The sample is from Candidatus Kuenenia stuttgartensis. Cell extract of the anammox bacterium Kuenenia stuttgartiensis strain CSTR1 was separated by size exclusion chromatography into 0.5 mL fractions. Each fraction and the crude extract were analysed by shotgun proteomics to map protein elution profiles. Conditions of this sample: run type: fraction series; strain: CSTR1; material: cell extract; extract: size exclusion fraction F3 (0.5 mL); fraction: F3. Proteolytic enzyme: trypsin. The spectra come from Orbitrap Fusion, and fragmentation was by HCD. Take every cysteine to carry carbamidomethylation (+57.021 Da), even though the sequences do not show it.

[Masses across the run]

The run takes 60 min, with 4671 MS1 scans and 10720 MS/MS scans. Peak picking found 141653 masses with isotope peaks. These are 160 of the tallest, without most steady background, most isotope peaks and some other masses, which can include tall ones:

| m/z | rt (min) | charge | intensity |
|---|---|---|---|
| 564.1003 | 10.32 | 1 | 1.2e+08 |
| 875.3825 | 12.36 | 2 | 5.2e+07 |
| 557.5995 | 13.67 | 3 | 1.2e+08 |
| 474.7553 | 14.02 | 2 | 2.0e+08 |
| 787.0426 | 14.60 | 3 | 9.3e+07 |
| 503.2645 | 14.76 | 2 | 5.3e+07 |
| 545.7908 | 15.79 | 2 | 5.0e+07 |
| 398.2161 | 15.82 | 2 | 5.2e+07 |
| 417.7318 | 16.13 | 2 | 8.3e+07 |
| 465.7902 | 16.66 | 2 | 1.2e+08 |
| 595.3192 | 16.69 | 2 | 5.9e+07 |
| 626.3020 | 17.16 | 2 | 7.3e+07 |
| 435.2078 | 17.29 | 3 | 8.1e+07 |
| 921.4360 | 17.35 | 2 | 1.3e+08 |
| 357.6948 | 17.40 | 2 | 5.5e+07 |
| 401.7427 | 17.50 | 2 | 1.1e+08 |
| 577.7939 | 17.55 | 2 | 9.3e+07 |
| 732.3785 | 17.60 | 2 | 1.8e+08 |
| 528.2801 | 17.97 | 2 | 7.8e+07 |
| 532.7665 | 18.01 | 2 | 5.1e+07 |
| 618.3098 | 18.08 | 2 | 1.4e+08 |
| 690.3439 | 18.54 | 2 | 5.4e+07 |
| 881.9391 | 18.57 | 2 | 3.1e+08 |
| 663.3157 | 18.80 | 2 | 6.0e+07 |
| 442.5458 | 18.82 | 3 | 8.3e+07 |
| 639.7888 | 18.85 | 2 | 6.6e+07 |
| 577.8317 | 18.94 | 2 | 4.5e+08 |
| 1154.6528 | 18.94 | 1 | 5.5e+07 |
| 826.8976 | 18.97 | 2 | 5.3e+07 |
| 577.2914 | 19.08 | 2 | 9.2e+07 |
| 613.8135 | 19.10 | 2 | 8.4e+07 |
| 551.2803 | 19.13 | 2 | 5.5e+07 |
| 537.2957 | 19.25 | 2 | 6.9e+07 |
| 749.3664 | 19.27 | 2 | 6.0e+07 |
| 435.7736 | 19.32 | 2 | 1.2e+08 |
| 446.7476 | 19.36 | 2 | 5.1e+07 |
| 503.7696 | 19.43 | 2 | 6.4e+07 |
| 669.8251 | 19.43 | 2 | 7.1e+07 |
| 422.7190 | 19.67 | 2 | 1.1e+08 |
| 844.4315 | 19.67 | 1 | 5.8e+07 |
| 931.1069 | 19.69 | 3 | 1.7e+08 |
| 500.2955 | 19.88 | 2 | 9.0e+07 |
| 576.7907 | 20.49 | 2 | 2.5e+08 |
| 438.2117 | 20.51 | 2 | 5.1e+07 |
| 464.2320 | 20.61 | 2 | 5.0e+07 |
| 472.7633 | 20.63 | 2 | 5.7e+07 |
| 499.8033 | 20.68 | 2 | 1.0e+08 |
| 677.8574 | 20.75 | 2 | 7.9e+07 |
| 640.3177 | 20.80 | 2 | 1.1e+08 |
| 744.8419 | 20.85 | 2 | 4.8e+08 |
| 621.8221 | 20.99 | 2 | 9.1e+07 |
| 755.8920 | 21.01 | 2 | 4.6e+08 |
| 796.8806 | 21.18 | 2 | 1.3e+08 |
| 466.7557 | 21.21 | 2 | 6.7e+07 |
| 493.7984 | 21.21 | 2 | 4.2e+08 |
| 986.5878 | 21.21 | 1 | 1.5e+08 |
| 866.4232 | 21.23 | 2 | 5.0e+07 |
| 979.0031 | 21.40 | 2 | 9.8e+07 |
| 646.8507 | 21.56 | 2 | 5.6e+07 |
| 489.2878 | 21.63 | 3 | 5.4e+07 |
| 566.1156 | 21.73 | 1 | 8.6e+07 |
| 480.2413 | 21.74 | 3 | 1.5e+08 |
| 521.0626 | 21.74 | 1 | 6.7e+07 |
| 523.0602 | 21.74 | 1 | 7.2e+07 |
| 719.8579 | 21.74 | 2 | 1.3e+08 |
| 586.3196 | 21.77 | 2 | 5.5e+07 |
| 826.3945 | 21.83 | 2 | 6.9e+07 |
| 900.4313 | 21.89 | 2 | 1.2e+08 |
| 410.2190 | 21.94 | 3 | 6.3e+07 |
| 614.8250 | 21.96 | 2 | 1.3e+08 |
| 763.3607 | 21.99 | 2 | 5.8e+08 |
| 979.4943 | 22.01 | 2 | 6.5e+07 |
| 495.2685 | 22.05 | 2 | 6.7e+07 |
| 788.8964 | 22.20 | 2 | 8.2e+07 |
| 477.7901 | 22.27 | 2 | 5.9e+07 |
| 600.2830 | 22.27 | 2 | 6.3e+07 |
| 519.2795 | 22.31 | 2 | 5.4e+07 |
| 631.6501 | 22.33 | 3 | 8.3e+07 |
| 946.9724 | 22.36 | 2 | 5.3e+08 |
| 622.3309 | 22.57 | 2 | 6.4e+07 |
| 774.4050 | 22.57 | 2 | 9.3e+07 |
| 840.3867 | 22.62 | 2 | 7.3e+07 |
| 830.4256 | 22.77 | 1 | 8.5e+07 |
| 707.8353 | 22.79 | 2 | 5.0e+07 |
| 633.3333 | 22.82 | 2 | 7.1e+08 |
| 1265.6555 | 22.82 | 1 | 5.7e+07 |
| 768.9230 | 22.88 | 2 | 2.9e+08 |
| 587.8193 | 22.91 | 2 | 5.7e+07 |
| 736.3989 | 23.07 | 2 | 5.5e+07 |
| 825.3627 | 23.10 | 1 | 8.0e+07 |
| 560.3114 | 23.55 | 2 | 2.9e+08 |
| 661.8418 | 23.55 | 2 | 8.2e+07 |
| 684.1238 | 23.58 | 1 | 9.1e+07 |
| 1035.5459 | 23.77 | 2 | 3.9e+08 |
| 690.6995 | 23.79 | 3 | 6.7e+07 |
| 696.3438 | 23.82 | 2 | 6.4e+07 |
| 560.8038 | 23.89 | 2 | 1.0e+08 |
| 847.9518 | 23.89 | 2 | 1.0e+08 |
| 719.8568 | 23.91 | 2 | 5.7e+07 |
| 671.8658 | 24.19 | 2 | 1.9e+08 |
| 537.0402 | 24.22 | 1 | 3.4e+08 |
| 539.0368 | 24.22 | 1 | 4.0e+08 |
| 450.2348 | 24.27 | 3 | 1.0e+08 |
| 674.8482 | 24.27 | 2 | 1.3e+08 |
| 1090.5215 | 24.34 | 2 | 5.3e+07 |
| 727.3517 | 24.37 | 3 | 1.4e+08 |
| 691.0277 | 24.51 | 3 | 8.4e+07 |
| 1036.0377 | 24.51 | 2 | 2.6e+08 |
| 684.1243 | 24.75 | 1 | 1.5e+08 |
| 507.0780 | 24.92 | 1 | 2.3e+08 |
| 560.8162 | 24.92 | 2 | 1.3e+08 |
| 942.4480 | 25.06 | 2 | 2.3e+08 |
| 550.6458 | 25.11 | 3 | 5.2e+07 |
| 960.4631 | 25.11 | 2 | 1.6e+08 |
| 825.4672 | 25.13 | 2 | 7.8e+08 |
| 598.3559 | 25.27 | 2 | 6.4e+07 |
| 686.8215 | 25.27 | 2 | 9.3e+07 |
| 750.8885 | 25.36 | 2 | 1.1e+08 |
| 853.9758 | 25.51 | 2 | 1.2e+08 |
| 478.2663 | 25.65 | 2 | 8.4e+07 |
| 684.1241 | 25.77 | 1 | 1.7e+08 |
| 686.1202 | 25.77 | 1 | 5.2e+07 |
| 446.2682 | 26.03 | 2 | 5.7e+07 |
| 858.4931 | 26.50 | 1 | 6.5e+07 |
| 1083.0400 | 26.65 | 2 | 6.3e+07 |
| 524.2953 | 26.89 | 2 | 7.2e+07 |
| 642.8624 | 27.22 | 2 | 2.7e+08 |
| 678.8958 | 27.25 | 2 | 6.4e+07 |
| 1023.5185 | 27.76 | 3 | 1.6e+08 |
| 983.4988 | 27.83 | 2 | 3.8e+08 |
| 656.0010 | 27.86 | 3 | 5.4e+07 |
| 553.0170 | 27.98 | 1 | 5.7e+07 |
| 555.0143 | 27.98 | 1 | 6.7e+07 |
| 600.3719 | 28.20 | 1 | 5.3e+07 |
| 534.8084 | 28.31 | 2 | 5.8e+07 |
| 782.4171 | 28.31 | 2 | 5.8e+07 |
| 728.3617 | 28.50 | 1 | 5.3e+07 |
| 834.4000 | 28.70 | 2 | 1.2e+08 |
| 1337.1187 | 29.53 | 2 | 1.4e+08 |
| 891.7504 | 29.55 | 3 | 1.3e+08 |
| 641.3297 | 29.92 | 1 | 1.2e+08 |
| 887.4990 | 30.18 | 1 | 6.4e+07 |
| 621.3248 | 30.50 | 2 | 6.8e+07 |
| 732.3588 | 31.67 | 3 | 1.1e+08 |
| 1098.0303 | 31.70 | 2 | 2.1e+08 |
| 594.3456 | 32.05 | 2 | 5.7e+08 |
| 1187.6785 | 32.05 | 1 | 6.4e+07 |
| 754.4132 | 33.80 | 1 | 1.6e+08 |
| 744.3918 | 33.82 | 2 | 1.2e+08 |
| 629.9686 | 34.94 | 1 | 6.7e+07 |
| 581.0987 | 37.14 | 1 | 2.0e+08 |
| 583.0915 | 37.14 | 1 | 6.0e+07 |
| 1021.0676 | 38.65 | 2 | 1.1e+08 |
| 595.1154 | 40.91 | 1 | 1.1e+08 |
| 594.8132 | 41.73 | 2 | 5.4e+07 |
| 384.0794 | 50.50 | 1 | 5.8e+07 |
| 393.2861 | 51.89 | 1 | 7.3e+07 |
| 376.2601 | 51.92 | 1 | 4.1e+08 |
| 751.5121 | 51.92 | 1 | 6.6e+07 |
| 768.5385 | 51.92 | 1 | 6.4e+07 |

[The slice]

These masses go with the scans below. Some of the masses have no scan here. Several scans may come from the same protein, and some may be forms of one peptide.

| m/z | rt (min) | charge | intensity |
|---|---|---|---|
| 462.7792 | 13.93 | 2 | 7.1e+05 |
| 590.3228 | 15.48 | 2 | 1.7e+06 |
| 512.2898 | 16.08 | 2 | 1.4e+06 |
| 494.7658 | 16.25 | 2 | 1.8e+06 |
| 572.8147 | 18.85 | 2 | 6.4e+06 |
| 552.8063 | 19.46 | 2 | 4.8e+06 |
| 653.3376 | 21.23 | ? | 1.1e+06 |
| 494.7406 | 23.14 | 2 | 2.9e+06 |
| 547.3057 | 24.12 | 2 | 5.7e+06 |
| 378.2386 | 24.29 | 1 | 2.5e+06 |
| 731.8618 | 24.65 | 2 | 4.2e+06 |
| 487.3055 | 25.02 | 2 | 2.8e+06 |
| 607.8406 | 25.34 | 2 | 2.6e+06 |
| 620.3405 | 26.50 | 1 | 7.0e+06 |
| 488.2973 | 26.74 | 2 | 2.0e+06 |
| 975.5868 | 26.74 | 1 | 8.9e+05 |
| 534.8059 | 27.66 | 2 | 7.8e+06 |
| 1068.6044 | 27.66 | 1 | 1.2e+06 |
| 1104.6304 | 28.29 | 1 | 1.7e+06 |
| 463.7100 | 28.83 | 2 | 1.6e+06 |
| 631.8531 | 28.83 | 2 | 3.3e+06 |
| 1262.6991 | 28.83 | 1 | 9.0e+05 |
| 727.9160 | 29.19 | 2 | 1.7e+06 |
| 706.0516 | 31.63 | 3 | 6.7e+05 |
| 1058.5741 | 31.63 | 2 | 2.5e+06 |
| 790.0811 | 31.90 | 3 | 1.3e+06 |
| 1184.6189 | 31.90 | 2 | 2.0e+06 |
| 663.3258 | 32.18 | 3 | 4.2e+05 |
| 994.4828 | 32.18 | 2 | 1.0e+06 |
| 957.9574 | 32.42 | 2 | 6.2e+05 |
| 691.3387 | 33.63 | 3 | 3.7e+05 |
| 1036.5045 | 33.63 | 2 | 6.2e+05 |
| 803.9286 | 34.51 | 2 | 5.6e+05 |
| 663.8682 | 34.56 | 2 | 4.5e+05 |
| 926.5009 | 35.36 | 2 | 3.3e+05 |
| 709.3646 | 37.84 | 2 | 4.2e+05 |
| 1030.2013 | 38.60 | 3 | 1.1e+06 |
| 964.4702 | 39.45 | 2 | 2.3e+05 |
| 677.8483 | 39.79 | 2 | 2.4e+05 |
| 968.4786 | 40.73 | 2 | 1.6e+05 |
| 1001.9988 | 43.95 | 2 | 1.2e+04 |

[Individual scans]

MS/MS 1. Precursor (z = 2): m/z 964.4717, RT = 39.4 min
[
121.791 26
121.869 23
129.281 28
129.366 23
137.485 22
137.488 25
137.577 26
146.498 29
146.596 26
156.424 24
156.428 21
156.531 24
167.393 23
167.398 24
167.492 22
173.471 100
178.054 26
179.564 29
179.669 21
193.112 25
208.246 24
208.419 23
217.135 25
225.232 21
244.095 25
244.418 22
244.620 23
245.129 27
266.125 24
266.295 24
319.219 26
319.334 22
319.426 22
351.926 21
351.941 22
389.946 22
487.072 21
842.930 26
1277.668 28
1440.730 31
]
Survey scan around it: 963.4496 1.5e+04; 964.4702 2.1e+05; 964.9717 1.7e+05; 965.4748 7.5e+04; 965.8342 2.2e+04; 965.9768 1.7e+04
Interpreted peaks: 1277.668 is y(11), 1440.730 is y(12), 842.930 is y(14)^2+, 244.095 is b(2)
Proposed peptide: ENPFYEEFDEILAIAK (45%); or something unlisted (55%)

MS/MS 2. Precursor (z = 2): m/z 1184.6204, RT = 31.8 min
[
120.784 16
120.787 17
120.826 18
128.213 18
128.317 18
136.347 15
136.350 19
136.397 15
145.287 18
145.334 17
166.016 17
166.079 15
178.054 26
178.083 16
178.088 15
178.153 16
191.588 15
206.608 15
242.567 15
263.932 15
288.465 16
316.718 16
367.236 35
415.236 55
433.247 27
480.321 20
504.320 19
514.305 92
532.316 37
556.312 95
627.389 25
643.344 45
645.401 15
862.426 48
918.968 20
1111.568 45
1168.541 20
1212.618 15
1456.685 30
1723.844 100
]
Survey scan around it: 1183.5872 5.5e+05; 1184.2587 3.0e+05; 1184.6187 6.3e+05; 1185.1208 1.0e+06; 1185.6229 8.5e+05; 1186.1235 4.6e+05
Interpreted peaks: 556.312 is y(5), 643.344 is y(6), 1111.568 is y(10), 1212.618 is y(11), 1456.685 is y(13), 1723.844 is y(16), 862.426 is y(16)^2+, 918.968 is y(17)^2+, 433.247 is b(4), 532.316 is b(5), 645.401 is b(6), 415.236 is b(4)-18, 514.305 is b(5)-18, 627.389 is b(6)-18, 504.320 is a(5), 367.236 is internal VLPG
Proposed peptide: ALFTVLPGIDETPEEISPPNTK (90%)

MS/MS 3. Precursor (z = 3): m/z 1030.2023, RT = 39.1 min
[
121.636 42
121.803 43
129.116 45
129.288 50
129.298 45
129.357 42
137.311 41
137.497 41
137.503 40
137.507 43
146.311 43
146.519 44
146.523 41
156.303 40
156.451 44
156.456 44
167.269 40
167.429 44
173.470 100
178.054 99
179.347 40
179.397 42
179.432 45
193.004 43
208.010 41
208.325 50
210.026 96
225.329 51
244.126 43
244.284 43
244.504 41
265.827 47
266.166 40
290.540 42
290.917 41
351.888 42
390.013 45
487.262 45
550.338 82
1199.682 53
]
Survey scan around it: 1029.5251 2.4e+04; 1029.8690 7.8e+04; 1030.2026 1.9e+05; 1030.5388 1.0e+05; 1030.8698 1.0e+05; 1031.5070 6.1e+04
Interpreted peaks: no ion series assigned
Proposed peptide: no confident match

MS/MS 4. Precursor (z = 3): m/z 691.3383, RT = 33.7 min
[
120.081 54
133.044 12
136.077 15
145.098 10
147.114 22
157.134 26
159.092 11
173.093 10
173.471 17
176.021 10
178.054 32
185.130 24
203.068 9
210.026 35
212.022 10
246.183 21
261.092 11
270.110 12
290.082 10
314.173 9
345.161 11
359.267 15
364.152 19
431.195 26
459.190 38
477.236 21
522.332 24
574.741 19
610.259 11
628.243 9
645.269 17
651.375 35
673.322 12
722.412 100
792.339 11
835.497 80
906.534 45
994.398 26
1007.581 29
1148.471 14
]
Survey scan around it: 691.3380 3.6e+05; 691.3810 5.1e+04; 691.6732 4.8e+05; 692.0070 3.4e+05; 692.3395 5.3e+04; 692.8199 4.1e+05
Interpreted peaks: 147.114 is y(1), 246.183 is y(2), 359.267 is y(3), 522.332 is y(4), 651.375 is y(5), 722.412 is y(6), 835.497 is y(7), 906.534 is y(8), 1007.581 is y(9), 185.130 is b(2), 345.161 is b(3), 645.269 is b(6), 792.339 is b(7), 994.398 is b(9), 628.243 is b(6)-17, 1148.471 is b(11)-18, 157.134 is a(2), 145.098 is internal AT-28, 173.093 is internal AT, 203.068 is internal SD, 290.082 is internal CE, 314.173 is internal LAE, 364.152 is internal AEY, 477.236 is internal LAEY, 120.081 is F immonium, 133.044 is C(cam) immonium, 136.077 is Y immonium
Proposed peptide: LACENGFSDATALAEYLVK (99%)

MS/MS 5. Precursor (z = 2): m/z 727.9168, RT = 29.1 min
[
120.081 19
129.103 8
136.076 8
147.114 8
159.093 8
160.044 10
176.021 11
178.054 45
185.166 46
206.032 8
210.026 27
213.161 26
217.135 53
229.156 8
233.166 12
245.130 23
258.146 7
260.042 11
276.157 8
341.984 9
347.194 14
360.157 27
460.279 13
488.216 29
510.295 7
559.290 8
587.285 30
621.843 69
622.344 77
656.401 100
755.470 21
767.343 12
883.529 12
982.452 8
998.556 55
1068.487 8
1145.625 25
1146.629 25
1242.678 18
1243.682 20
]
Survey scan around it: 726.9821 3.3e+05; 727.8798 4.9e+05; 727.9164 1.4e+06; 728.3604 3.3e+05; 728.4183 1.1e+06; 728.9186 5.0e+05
Interpreted peaks: 147.114 is y(1), 276.157 is y(2), 347.194 is y(3), 460.279 is y(4), 656.401 is y(6), 755.470 is y(7), 883.529 is y(8), 998.556 is y(9), 1145.625 is y(10), 1242.678 is y(11), 621.843 is y(11)^2+, 213.161 is b(2), 129.103 is y(1)-18, 258.146 is y(2)-18, 185.166 is a(2), 217.135 is internal PF-28, 245.130 is internal PF, 360.157 is internal PFD, 488.216 is internal PFDQ, 510.295 is internal PVLAE, 587.285 is internal PFDQV, 120.081 is F immonium, 622.344 is y(11)^2+ iso1, 1146.629 is y(10) iso1, 1243.682 is y(11) iso1
Proposed peptide: LVPFDQVPVLAEK (99%)

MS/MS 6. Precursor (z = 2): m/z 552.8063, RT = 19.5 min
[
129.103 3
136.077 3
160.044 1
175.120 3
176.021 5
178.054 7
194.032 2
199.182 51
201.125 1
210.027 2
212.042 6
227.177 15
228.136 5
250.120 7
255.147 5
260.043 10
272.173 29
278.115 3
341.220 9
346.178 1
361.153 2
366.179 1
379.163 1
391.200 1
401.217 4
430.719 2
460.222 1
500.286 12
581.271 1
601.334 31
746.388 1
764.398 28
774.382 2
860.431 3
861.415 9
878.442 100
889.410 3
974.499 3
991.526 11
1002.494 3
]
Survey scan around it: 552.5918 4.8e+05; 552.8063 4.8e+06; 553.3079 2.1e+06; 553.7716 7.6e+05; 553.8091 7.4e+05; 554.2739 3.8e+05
Interpreted peaks: 175.120 is y(1), 272.173 is y(2), 401.217 is y(3), 500.286 is y(4), 601.334 is y(5), 764.398 is y(6), 878.442 is y(7), 991.526 is y(8), 227.177 is b(2), 341.220 is b(3), 255.147 is y(2)-17, 746.388 is y(6)-18, 860.431 is y(7)-18, 861.415 is y(7)-17, 430.719 is y(7)-18^2+, 974.499 is y(8)-17, 199.182 is a(2), 201.125 is internal TV, 228.136 is internal IN, 250.120 is internal NY-28, 278.115 is internal NY, 361.153 is internal NYT-18, 379.163 is internal NYT, 391.200 is internal INY, 136.077 is Y immonium
Proposed peptide: IINYTVEPR (99%)

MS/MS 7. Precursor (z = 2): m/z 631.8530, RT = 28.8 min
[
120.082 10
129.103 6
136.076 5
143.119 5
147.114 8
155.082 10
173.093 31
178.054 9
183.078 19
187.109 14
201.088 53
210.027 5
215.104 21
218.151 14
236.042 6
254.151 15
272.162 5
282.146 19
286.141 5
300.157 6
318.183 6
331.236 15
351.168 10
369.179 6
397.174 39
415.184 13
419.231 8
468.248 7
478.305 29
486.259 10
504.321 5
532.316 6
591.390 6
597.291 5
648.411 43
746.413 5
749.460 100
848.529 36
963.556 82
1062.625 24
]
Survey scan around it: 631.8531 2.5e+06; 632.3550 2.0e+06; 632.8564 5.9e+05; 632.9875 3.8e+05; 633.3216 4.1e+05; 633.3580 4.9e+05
Interpreted peaks: 147.114 is y(1), 218.151 is y(2), 331.236 is y(3), 478.305 is y(4), 591.390 is y(5), 648.411 is y(6), 749.460 is y(7), 848.529 is y(8), 963.556 is y(9), 1062.625 is y(10), 201.088 is b(2), 300.157 is b(3), 415.184 is b(4), 129.103 is y(1)-18, 183.078 is b(2)-18, 282.146 is b(3)-18, 397.174 is b(4)-18, 597.291 is b(6)-18, 173.093 is a(2), 272.162 is a(3), 187.109 is internal VD-28, 215.104 is internal VD, 286.141 is internal AVD, 318.183 is internal GIF, 419.231 is internal TGIF, 120.082 is F immonium
Proposed peptide: EAVDVTGIFLAK (99%)

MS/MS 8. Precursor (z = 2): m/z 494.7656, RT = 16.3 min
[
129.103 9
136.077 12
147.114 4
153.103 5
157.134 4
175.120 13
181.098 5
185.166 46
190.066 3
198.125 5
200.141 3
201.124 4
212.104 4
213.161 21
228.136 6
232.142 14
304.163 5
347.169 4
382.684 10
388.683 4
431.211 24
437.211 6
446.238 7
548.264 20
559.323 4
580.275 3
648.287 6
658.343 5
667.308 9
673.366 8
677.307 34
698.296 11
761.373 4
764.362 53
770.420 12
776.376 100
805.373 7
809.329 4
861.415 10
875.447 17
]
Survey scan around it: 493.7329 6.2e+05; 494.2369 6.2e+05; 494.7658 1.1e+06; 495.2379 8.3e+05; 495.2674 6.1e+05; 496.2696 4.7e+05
Interpreted peaks: 175.120 is y(1), 548.264 is y(4), 677.307 is y(5), 776.376 is y(6), 875.447 is y(7), 213.161 is b(2), 185.166 is a(2)
Proposed peptide: IVVECNVR (99%)

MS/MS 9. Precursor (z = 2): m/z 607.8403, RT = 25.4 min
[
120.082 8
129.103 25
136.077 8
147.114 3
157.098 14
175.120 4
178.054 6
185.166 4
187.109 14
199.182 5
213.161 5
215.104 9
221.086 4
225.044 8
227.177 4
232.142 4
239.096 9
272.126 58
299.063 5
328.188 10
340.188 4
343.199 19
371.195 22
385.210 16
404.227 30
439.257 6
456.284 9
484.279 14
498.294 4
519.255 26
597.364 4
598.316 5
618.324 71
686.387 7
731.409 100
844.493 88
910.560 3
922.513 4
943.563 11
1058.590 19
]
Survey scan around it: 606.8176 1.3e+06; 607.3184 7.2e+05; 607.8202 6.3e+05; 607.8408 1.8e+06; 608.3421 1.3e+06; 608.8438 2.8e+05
Interpreted peaks: 175.120 is y(1), 232.142 is y(2), 404.227 is y(4), 519.255 is y(5), 618.324 is y(6), 731.409 is y(7), 844.493 is y(8), 943.563 is y(9), 1058.590 is y(10), 157.098 is b(2), 272.126 is b(3), 371.195 is b(4), 484.279 is b(5), 597.364 is b(6), 129.103 is a(2), 343.199 is a(4), 456.284 is a(5), 185.166 is internal VL-28, 187.109 is internal VD-28, 199.182 is internal LI-28, 213.161 is internal VL, 215.104 is internal VD, 227.177 is internal LI, 328.188 is internal DVL
Proposed peptide: GVDVLIVDTAGR (99%)

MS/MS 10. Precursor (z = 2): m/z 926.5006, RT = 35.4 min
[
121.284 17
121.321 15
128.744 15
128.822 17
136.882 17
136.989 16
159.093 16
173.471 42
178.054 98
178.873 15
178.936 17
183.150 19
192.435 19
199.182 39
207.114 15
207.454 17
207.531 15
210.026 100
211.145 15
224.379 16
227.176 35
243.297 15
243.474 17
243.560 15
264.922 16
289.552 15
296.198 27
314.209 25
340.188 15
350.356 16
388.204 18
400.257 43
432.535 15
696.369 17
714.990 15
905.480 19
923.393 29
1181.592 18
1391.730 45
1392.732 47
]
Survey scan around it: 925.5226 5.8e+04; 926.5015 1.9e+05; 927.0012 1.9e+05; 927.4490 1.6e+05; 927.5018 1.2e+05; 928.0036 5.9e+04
Interpreted peaks: 400.257 is y(4), 905.480 is y(9), 1181.592 is y(11), 1391.730 is y(13), 696.369 is y(13)^2+, 227.176 is b(2), 314.209 is b(3), 296.198 is b(3)-18, 199.182 is a(2), 340.188 is internal PIE, 1392.732 is y(13) iso1
Proposed peptide: LISFPIEFSMSSLPGVK (90%)

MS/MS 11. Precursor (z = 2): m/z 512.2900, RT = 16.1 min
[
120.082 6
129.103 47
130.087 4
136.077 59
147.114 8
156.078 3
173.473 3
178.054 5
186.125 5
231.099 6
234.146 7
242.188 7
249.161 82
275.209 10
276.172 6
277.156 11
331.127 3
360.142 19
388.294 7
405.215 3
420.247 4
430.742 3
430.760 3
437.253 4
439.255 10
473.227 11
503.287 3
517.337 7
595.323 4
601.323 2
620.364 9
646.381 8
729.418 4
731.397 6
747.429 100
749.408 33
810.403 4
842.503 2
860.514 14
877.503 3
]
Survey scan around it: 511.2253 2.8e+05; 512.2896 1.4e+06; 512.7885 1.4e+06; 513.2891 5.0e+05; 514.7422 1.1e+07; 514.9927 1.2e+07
Interpreted peaks: 147.114 is y(1), 275.209 is y(2), 388.294 is y(3), 517.337 is y(4), 646.381 is y(5), 747.429 is y(6), 860.514 is y(7), 430.760 is y(7)^2+, 277.156 is b(2), 129.103 is y(1)-18, 130.087 is y(1)-17, 729.418 is y(6)-18, 842.503 is y(7)-18, 249.161 is a(2), 503.287 is precursor-18^2+, 231.099 is internal TE, 242.188 is internal LK, 360.142 is internal TEE, 473.227 is internal ITEE, 136.077 is Y immonium
Proposed peptide: YITEELKK (99%)

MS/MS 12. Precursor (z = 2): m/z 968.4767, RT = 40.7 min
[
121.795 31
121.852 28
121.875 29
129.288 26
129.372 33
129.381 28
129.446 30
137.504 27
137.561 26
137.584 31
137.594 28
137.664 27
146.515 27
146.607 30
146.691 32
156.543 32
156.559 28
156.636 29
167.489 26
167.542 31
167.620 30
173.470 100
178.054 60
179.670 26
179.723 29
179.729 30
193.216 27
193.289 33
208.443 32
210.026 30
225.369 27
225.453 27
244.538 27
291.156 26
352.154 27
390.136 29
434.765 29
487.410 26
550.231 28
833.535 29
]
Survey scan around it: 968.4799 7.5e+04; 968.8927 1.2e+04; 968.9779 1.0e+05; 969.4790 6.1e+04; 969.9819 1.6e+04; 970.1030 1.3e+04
Interpreted peaks: no ion series assigned
Proposed peptide: unknown

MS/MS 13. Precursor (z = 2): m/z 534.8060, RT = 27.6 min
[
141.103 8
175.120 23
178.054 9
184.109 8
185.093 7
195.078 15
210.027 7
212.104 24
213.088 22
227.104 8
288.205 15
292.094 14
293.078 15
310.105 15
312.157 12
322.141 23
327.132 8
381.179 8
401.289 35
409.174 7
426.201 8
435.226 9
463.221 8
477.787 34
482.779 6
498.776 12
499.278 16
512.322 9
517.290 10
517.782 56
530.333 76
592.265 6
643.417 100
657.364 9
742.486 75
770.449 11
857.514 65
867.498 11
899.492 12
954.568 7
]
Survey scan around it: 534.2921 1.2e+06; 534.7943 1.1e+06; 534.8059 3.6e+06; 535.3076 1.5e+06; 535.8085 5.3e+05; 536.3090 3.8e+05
Interpreted peaks: 175.120 is y(1), 288.205 is y(2), 401.289 is y(3), 530.333 is y(4), 643.417 is y(5), 742.486 is y(6), 857.514 is y(7), 954.568 is y(8), 477.787 is y(8)^2+, 212.104 is b(2), 327.132 is b(3), 426.201 is b(4), 512.322 is y(4)-18, 195.078 is b(2)-17, 310.105 is b(3)-17, 409.174 is b(4)-17, 184.109 is a(2), 185.093 is internal PD-28, 213.088 is internal PD, 312.157 is internal PDV
Proposed peptide: NPDVLELIR (99%)

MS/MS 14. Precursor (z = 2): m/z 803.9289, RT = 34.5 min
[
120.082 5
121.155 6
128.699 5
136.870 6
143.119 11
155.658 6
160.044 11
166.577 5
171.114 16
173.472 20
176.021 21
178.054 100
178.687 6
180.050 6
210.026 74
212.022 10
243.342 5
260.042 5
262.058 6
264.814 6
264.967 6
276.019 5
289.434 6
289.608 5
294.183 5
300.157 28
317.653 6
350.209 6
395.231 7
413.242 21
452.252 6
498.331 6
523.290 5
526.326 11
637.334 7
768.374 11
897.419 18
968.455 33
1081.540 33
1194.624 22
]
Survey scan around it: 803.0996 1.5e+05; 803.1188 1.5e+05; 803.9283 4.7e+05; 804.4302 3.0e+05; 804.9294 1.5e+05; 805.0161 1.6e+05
Interpreted peaks: 294.183 is y(2), 395.231 is y(3), 452.252 is y(4), 523.290 is y(5), 637.334 is y(6), 768.374 is y(7), 897.419 is y(8), 968.455 is y(9), 1081.540 is y(10), 1194.624 is y(11), 171.114 is b(2), 300.157 is b(3), 413.242 is b(4), 526.326 is b(5), 143.119 is a(2), 498.331 is a(5), 120.082 is F immonium
Proposed peptide: GLEIILAEMNAGTFK (99%)

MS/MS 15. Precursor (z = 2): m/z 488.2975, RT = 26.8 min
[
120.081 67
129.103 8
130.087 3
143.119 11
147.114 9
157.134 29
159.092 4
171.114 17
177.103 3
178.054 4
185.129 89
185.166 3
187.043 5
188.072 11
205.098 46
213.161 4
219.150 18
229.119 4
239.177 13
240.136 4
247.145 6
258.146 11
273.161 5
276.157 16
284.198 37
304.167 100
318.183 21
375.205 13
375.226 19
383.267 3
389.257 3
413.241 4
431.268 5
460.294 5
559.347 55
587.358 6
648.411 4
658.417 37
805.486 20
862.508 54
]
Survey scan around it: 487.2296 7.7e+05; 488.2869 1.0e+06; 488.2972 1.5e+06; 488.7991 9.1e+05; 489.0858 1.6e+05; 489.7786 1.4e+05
Interpreted peaks: 147.114 is y(1), 276.157 is y(2), 375.226 is y(3), 559.347 is y(5), 658.417 is y(6), 805.486 is y(7), 862.508 is y(8), 171.114 is b(2), 318.183 is b(3), 129.103 is y(1)-18, 130.087 is y(1)-17, 258.146 is y(2)-18, 143.119 is a(2), 157.134 is internal AL-28, 177.103 is internal GF-28, 185.129 is internal AL, 185.166 is internal LV-28, 205.098 is internal GF, 213.161 is internal LV, 219.150 is internal FV-28, 229.119 is internal VE, 247.145 is internal FV, 284.198 is internal VAL, 304.167 is internal GFV, 375.205 is internal GFVA, 383.267 is internal VALV, 413.241 is internal ALVE, 431.268 is internal FVAL, 120.081 is F immonium
Proposed peptide: LGFVALVEK (99%)

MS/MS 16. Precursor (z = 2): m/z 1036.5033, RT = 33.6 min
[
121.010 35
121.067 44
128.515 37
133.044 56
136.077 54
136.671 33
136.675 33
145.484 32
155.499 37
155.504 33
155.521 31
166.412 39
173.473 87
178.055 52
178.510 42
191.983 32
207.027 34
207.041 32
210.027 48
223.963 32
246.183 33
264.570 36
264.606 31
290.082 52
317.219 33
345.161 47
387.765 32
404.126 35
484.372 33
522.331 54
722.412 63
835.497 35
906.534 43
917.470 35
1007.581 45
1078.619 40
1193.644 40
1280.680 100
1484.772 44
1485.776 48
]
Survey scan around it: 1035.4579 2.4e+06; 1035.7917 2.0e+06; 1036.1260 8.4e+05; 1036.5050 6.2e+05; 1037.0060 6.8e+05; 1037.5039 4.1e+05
The same neutral mass as scan 4, in a different charge state and at about the same time. The peaks in common include that scan's b(3), y(2), y(4), y(6), y(7), y(8) and y(9).
Interpreted peaks: 246.183 is y(2), 522.331 is y(4), 722.412 is y(6), 835.497 is y(7), 906.534 is y(8), 1007.581 is y(9), 1078.619 is y(10), 1193.644 is y(11), 1280.680 is y(12), 1484.772 is y(14), 345.161 is b(3), 404.126 is internal CEN, 133.044 is C(cam) immonium, 136.077 is Y immonium, 1485.776 is y(14) iso1
Proposed peptide: LACENGFSDATALAEYLVK (99%)

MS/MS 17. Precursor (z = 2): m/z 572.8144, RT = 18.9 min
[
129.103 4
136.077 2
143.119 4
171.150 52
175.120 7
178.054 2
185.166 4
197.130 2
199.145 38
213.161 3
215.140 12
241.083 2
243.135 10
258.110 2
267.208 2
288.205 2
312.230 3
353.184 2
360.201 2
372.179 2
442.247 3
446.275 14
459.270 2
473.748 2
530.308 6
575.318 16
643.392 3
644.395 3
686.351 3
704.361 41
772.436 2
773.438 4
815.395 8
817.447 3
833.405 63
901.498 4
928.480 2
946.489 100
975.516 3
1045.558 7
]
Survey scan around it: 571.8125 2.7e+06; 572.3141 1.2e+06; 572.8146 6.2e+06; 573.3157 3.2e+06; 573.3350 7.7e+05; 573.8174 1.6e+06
Interpreted peaks: 175.120 is y(1), 288.205 is y(2), 446.275 is y(4), 575.318 is y(5), 704.361 is y(6), 833.405 is y(7), 946.489 is y(8), 473.748 is y(8)^2+, 1045.558 is y(9), 199.145 is b(2), 312.230 is b(3), 686.351 is y(6)-18, 815.395 is y(7)-18, 928.480 is y(8)-18, 171.150 is a(2), 185.166 is internal VI-28, 197.130 is internal TI-18, 213.161 is internal VI, 215.140 is internal TI, 372.179 is internal IEE
Proposed peptide: VVIEEEGTIR (99%)
Probable co-eluting peptide: EIQEIAVNAR [z=2] - 243.135 is b(2), 360.201 is y(3), 459.270 is y(4), 530.308 is y(5), 643.392 is y(6), 772.436 is y(7)

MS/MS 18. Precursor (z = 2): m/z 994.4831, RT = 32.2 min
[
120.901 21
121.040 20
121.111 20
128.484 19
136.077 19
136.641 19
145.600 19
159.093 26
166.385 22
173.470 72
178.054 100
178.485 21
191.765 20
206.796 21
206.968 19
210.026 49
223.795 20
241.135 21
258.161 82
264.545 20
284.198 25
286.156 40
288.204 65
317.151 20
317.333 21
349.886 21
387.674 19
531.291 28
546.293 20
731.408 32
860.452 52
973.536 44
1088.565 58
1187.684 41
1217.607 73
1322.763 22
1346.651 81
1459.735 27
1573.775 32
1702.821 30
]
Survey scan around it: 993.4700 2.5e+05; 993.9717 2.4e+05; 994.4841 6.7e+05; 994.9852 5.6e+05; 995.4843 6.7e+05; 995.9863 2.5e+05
Interpreted peaks: 288.204 is y(2), 531.291 is y(4), 731.408 is y(6), 860.452 is y(7), 973.536 is y(8), 1088.565 is y(9), 1217.607 is y(10), 1346.651 is y(11), 1459.735 is y(12), 1573.775 is y(13), 1702.821 is y(14), 286.156 is b(2), 258.161 is a(2), 159.093 is W immonium
Proposed peptide: WVENLEEDIETVQDIR (99%)

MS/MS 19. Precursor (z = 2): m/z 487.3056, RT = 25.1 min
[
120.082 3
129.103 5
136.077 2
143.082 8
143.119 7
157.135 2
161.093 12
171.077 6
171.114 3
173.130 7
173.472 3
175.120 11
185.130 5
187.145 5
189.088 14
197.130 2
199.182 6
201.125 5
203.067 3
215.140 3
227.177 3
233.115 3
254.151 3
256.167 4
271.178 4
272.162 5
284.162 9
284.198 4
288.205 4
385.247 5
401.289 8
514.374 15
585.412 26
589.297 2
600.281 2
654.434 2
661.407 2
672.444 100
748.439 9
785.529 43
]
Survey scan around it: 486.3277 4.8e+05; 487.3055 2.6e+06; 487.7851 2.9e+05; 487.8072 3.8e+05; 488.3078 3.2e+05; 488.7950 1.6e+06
Interpreted peaks: 175.120 is y(1), 288.205 is y(2), 401.289 is y(3), 514.374 is y(4), 585.412 is y(5), 672.444 is y(6), 785.529 is y(7), 189.088 is b(2), 271.178 is y(2)-17, 654.434 is y(6)-18, 171.077 is b(2)-18, 284.162 is b(3)-18, 161.093 is a(2), 157.135 is internal AL-28, 173.130 is internal IS-28, 185.130 is internal AL, 187.145 is internal TI-28, 197.130 is internal TI-18, 199.182 is internal LI-28, 201.125 is internal IS, 215.140 is internal TI, 227.177 is internal LI, 254.151 is internal ISA-18, 272.162 is internal ISA, 385.247 is internal ISAL
Proposed peptide: STISALIIR (99%)

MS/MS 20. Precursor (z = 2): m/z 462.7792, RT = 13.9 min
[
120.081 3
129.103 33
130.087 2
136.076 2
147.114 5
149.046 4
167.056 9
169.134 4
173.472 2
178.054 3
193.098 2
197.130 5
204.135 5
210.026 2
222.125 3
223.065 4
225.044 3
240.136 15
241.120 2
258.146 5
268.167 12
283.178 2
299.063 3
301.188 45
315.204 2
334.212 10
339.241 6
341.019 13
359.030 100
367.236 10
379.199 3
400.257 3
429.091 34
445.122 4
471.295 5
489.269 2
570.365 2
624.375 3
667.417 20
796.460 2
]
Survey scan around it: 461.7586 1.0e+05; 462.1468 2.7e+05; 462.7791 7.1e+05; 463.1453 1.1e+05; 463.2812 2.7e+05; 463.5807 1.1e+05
Interpreted peaks: 147.114 is y(1), 204.135 is y(2), 301.188 is y(3), 400.257 is y(4), 471.295 is y(5), 570.365 is y(6), 667.417 is y(7), 334.212 is y(7)^2+, 796.460 is y(8), 258.146 is b(2), 624.375 is b(6), 129.103 is y(1)-18, 130.087 is y(1)-17, 283.178 is y(3)-18, 240.136 is b(2)-18, 241.120 is b(2)-17, 268.167 is internal PVA, 367.236 is internal PVAV
Proposed peptide: KEPVAVPGK (99%)

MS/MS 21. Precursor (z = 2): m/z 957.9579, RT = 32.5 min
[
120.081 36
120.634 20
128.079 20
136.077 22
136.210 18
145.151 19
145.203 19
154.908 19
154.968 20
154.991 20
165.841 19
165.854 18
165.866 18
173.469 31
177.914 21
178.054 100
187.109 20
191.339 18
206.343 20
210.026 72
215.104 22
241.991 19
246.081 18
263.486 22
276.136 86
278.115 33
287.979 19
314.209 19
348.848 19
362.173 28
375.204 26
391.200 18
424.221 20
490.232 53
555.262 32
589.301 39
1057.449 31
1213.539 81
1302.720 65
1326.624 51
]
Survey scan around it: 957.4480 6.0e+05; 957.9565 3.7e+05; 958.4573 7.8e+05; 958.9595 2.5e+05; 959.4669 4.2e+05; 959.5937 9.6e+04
Interpreted peaks: 424.221 is y(3), 555.262 is y(4), 1057.449 is y(8), 1213.539 is y(10), 1326.624 is y(11), 215.104 is b(2), 362.173 is b(3), 490.232 is b(4), 589.301 is b(5), 187.109 is a(2), 375.204 is internal VFQ, 120.081 is F immonium, 136.077 is Y immonium
Proposed peptide: DVFQVIGVENCVMNYK (99%)

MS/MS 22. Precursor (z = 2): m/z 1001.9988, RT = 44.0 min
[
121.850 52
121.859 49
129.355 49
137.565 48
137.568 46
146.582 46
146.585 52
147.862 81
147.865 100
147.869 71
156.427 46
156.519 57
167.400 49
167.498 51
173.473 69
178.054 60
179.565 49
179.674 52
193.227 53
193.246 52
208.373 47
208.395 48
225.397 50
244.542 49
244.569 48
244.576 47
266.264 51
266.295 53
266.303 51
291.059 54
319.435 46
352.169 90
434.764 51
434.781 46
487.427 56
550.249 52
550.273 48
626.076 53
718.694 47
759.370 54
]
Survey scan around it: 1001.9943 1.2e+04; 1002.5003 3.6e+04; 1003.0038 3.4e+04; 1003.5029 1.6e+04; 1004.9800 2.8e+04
Interpreted peaks: no ion series assigned
Proposed peptide: unassigned

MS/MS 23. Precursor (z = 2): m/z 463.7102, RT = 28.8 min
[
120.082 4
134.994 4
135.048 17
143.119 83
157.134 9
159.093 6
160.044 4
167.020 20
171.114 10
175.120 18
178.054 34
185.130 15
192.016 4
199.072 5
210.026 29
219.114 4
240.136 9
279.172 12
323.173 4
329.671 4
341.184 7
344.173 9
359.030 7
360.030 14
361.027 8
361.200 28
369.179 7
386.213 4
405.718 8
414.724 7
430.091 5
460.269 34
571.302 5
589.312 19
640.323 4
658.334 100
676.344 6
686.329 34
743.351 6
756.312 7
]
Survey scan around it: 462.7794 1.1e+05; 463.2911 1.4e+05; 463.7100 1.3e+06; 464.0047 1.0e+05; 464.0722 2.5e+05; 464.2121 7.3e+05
Interpreted peaks: no ion series assigned
Proposed peptide: no confident match

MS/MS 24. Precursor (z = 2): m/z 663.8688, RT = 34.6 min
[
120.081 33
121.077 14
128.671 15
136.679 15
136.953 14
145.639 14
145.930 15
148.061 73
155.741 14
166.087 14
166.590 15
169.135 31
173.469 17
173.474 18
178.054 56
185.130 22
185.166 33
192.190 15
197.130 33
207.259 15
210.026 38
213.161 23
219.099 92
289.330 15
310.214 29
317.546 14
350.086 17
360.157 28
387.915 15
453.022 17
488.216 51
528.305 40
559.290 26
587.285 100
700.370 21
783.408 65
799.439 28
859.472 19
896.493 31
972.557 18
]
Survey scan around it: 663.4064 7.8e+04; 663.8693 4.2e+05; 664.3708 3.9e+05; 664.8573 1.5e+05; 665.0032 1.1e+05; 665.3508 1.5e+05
Compared with scan 5, the neutral mass is about 128.10 Da lighter. The peaks in common include scan 5's b(2). Shifted by that mass: that scan's y(2) to 148.061 (y(1) here), y(3) to 219.099 (y(2) here), y(6) to 528.305 (y(5) here).
Interpreted peaks: 148.061 is y(1), 219.099 is y(2), 528.305 is y(5), 213.161 is b(2), 310.214 is b(3), 700.370 is b(6), 799.439 is b(7), 896.493 is b(8), 185.166 is a(2), 360.157 is internal PFD, 488.216 is internal PFDQ, 587.285 is internal PFDQV, 120.081 is F immonium
Proposed peptide: LVPFDQVPVLAE (99%)

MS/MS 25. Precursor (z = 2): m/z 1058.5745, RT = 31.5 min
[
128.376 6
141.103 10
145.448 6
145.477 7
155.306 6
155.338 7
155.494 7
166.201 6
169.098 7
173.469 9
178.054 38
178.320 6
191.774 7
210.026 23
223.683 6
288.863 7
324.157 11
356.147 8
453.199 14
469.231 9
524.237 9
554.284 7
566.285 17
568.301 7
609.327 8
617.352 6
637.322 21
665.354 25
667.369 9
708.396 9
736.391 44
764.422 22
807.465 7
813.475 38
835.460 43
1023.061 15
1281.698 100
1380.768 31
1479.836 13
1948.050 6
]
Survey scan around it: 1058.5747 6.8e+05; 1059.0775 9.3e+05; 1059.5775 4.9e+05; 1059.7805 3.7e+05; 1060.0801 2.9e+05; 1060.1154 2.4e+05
Interpreted peaks: 617.352 is y(5), 813.475 is y(7), 1281.698 is y(11), 1380.768 is y(12), 1479.836 is y(13), 1948.050 is y(17), 1023.061 is y(18)^2+, 169.098 is b(2), 524.237 is b(5), 637.322 is b(6), 736.391 is b(7), 835.460 is b(8), 141.103 is a(2), 609.327 is a(6), 708.396 is a(7), 807.465 is a(8), 324.157 is internal PPE, 356.147 is internal PEE, 453.199 is internal PPEE, 469.231 is internal PEEL, 554.284 is internal PVVEE, 566.285 is internal PPEEL, 568.301 is internal PEELV, 665.354 is internal PPEELV, 667.369 is internal PEELVV
Proposed peptide: APPEELVVPEEIPVVEEIK (90%)

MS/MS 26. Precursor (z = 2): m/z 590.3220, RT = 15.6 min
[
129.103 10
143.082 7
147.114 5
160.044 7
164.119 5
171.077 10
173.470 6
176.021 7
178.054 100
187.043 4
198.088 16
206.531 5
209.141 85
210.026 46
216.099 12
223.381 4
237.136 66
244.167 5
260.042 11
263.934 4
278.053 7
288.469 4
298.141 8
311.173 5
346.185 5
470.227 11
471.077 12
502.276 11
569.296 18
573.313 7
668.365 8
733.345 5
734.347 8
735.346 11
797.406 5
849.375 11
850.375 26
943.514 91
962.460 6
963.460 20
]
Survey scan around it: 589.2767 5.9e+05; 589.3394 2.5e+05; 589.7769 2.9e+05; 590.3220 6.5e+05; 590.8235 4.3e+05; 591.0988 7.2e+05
Interpreted peaks: 147.114 is y(1), 943.514 is y(9), 237.136 is b(2), 129.103 is y(1)-18, 209.141 is a(2), 298.141 is internal PAE, 470.227 is internal PAETA, 569.296 is internal PAETAV
Proposed peptide: HVPAETAVVEK (60%); or something unlisted (40%)

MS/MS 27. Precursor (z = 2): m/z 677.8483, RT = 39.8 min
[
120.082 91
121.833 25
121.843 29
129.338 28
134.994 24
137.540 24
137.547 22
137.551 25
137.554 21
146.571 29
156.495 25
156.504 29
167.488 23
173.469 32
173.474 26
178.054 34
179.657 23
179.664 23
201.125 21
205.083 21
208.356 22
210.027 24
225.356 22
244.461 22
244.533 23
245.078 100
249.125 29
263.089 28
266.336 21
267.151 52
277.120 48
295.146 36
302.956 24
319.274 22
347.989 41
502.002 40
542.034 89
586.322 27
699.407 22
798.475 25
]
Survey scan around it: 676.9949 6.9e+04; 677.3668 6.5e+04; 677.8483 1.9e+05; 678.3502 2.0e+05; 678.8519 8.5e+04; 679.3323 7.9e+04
Interpreted peaks: 263.089 is y(2), 586.322 is b(6), 699.407 is b(7), 798.475 is b(8), 245.078 is y(2)-18, 120.082 is F immonium
Proposed peptide: TGLSQVLVFFED (70%); or something unlisted (30%)

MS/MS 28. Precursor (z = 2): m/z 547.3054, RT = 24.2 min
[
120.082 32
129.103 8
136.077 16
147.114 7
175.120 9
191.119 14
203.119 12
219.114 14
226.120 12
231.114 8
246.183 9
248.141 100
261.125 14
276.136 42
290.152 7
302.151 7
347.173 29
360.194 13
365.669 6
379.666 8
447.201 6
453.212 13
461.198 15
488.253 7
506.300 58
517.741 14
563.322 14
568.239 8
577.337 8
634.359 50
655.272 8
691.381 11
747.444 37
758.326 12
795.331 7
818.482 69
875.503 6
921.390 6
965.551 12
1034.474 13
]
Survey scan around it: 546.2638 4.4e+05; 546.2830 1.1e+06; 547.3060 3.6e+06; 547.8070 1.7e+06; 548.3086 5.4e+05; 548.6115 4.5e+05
Interpreted peaks: no ion series assigned
Proposed peptide: none found

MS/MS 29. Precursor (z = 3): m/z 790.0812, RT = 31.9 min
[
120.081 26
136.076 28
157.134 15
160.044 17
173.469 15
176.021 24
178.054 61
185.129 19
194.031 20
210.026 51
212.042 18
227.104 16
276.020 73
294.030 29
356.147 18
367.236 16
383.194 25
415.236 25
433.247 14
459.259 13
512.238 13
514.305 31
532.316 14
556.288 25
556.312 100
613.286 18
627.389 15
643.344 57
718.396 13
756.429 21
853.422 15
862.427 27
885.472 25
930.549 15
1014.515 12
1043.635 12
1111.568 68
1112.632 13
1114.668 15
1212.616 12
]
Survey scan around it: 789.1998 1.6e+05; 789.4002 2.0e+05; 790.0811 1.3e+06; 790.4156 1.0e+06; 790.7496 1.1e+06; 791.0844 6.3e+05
The same neutral mass as scan 2, at another charge and at about the same time. Shared peaks include scan 2's b(4), b(5), y(5), y(6), y(10), y(11) and y(16)^2+.
Interpreted peaks: 459.259 is y(4), 556.312 is y(5), 643.344 is y(6), 756.429 is y(7), 885.472 is y(8), 1014.515 is y(9), 1111.568 is y(10), 556.288 is y(10)^2+, 1212.616 is y(11), 862.427 is y(16)^2+, 185.129 is b(2), 433.247 is b(4), 532.316 is b(5), 853.422 is y(16)-18^2+, 415.236 is b(4)-18, 514.305 is b(5)-18, 627.389 is b(6)-18, 157.134 is a(2), 227.104 is internal PE, 356.147 is internal PEE, 367.236 is internal VLPG, 383.194 is internal PGID, 512.238 is internal PGIDE, 613.286 is internal PGIDET, 120.081 is F immonium
Proposed peptide: ALFTVLPGIDETPEEISPPNTK (99%)

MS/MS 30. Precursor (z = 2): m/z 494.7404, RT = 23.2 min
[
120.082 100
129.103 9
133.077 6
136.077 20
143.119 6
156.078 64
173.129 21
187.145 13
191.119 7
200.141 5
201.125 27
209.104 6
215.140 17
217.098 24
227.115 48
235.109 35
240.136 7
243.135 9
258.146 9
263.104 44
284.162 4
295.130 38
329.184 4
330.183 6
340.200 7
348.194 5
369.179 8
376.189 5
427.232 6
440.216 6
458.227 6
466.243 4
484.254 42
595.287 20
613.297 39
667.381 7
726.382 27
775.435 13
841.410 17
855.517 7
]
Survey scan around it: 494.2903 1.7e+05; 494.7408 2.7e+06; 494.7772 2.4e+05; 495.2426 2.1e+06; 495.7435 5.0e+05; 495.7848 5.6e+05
Interpreted peaks: 156.078 is y(1), 227.115 is y(2), 340.200 is y(3), 427.232 is y(4), 484.254 is y(5), 613.297 is y(6), 726.382 is y(7), 841.410 is y(8), 263.104 is b(2), 376.189 is b(3), 209.104 is y(2)-18, 466.243 is y(5)-18, 595.287 is y(6)-18, 235.109 is a(2), 348.194 is a(3), 173.129 is internal SI-28, 201.125 is internal SI, 215.140 is internal IE-28, 240.136 is internal GSI-18, 243.135 is internal IE, 258.146 is internal GSI, 329.184 is internal GSIA, 120.082 is F immonium
Proposed peptide: FDIEGSIAH (99%)

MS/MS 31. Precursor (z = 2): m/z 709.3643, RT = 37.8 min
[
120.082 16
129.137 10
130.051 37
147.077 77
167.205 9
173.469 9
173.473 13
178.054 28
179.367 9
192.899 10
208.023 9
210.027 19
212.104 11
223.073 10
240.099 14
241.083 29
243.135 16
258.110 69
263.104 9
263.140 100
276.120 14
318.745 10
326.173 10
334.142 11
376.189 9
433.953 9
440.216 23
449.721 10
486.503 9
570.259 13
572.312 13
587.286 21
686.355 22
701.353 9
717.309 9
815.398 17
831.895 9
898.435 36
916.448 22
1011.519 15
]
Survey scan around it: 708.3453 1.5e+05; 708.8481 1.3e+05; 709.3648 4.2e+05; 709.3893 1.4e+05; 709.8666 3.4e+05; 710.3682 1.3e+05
Interpreted peaks: 147.077 is y(1), 276.120 is y(2), 212.104 is b(2), 440.216 is b(4), 587.286 is b(5), 686.355 is b(6), 815.398 is b(7), 916.448 is b(8), 130.051 is y(1)-17, 258.110 is y(2)-18, 570.259 is b(5)-17, 898.435 is b(8)-18, 1011.519 is b(9)-18, 243.135 is internal LE, 326.173 is internal PDL, 376.189 is internal DLF, 572.312 is internal PDLFV, 701.353 is internal PDLFVE, 120.082 is F immonium
Proposed peptide: NPDLFVETLLEQ (99%)

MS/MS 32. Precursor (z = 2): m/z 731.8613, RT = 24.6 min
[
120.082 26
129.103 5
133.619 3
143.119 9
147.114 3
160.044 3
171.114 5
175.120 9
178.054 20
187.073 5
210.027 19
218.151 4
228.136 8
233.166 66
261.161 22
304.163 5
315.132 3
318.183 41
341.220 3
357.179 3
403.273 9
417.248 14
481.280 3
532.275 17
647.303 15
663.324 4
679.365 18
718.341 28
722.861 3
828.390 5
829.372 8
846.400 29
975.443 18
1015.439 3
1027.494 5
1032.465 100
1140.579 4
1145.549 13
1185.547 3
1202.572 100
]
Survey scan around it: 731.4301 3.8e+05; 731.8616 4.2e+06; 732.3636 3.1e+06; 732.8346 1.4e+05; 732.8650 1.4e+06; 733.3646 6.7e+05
Interpreted peaks: 175.120 is y(1), 304.163 is y(2), 417.248 is y(3), 532.275 is y(4), 647.303 is y(5), 718.341 is y(6), 846.400 is y(7), 975.443 is y(8), 1032.465 is y(9), 1145.549 is y(10), 1202.572 is y(11), 261.161 is b(2), 318.183 is b(3), 828.390 is y(7)-18, 829.372 is y(7)-17, 1015.439 is y(9)-17, 1185.547 is y(11)-17, 233.166 is a(2), 722.861 is precursor-18^2+, 143.119 is internal IG-28, 171.114 is internal IG, 187.073 is internal GE, 228.136 is internal GLG, 315.132 is internal GEQ, 341.220 is internal IGLG, 357.179 is internal GLGE, 120.082 is F immonium
Proposed peptide: FIGLGEQADDIER (99%)

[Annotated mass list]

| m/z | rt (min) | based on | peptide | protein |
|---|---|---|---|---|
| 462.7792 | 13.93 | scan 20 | KEPVAVPGK | ftsY |
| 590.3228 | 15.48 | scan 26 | HVPAETAVVEK (uncertain) | ftsY, if the peptide is right |
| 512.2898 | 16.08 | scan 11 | YITEELKK | acsF |
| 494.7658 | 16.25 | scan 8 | IVVECNVR | Strongly similar to cobalt-zinc-cadmium resistance protein CzcA (A0A2C9CKP6) |
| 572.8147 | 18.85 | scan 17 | VVIEEEGTIR | ftsY |
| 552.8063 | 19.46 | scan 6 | IINYTVEPR | ftsY |
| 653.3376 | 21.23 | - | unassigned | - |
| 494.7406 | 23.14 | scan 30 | FDIEGSIAH | argh |
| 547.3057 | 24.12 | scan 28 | unassigned | - |
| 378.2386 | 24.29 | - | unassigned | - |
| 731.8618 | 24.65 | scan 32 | FIGLGEQADDIER | ftsY |
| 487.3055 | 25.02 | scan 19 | STISALIIR | acsF |
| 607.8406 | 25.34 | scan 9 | GVDVLIVDTAGR | ftsY |
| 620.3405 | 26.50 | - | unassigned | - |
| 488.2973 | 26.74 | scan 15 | LGFVALVEK | Uncharacterized protein (Q1PZD7) |
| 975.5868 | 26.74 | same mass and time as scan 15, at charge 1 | LGFVALVEK | Uncharacterized protein (Q1PZD7) |
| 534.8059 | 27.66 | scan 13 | NPDVLELIR | argh |
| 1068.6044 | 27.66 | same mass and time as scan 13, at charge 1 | NPDVLELIR | argh |
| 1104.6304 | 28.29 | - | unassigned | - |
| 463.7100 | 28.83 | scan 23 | unassigned | - |
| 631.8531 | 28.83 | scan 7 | EAVDVTGIFLAK | ftsY |
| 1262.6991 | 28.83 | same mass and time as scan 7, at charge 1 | EAVDVTGIFLAK | ftsY |
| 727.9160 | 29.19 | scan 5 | LVPFDQVPVLAEK | ftsY |
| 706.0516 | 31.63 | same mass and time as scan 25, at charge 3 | APPEELVVPEEIPVVEEIK | ftsY |
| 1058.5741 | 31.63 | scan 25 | APPEELVVPEEIPVVEEIK | ftsY |
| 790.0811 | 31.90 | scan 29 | ALFTVLPGIDETPEEISPPNTK | rnfG |
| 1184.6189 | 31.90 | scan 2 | ALFTVLPGIDETPEEISPPNTK | rnfG |
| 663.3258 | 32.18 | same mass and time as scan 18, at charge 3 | WVENLEEDIETVQDIR | Uncharacterized protein (Q1PZD7) |
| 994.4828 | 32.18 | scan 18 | WVENLEEDIETVQDIR | Uncharacterized protein (Q1PZD7) |
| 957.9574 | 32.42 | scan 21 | DVFQVIGVENCVMNYK | argh |
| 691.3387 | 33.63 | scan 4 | LACENGFSDATALAEYLVK | argh |
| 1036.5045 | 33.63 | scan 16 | LACENGFSDATALAEYLVK | argh |
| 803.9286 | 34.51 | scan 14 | GLEIILAEMNAGTFK | argh |
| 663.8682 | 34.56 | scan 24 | LVPFDQVPVLAE | ftsY |
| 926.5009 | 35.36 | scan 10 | LISFPIEFSMSSLPGVK | Strongly similar to cobalt-zinc-cadmium resistance protein CzcA (A0A2C9CKP6) |
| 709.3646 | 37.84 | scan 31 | NPDLFVETLLEQ | ftsY |
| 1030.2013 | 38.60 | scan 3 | unassigned | - |
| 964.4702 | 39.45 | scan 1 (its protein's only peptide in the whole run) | ENPFYEEFDEILAIAK (only a guess) | Strongly similar to thiamin biosynthesis protein ThiC (A0A2C9CCP6), if the peptide is right (rests on one peptide) |
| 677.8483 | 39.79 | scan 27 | TGLSQVLVFFED (uncertain) | Strongly similar to cobalt-zinc-cadmium resistance protein CzcA (A0A2C9CKP6), if the peptide is right |
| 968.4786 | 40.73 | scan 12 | unassigned | - |
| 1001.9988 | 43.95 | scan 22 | unassigned | - |

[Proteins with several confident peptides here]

- Scans 4, 13, 14, 16, 21 and 30: 5 peptides of Argininosuccinate lyase (argh, A0A2C9CL08, Kuenenia stuttgartiensis). These scans cover residues 34-42, 63-77, 286-294, 359-377 and 421-436 of its 460 residues.
- Scans 5, 6, 7, 9, 17, 20, 24, 25, 31 and 32: 10 peptides of Signal recognition particle receptor FtsY (ftsY, Q1PUX2, Kuenenia stuttgartiensis). These scans cover residues 24-32, 35-57, 92-110, 117-125, 303-314, 364-375, 398-410 and 412-423 of its 423 residues. Scan 26 may belong here too.
- Scans 8 and 10: 2 peptides of Strongly similar to cobalt-zinc-cadmium resistance protein CzcA (czcA_2, A0A2C9CKP6, Kuenenia stuttgartiensis). These scans cover residues 64-80 and 838-845 of its 1050 residues. Scan 27 may belong here too.
- Scans 11 and 19: 2 peptides of Similar to nickel insertase (AcsF) of CODH/ACS complex (acsF, Q1PYX5, Kuenenia stuttgartiensis). These scans cover residues 16-32 of its 256 residues.
- Scans 15 and 18: 2 peptides of Uncharacterized protein (KSMBR1_1456, Q1PZD7, Kuenenia stuttgartiensis). These scans cover residues 65-73 and 276-291 of its 322 residues.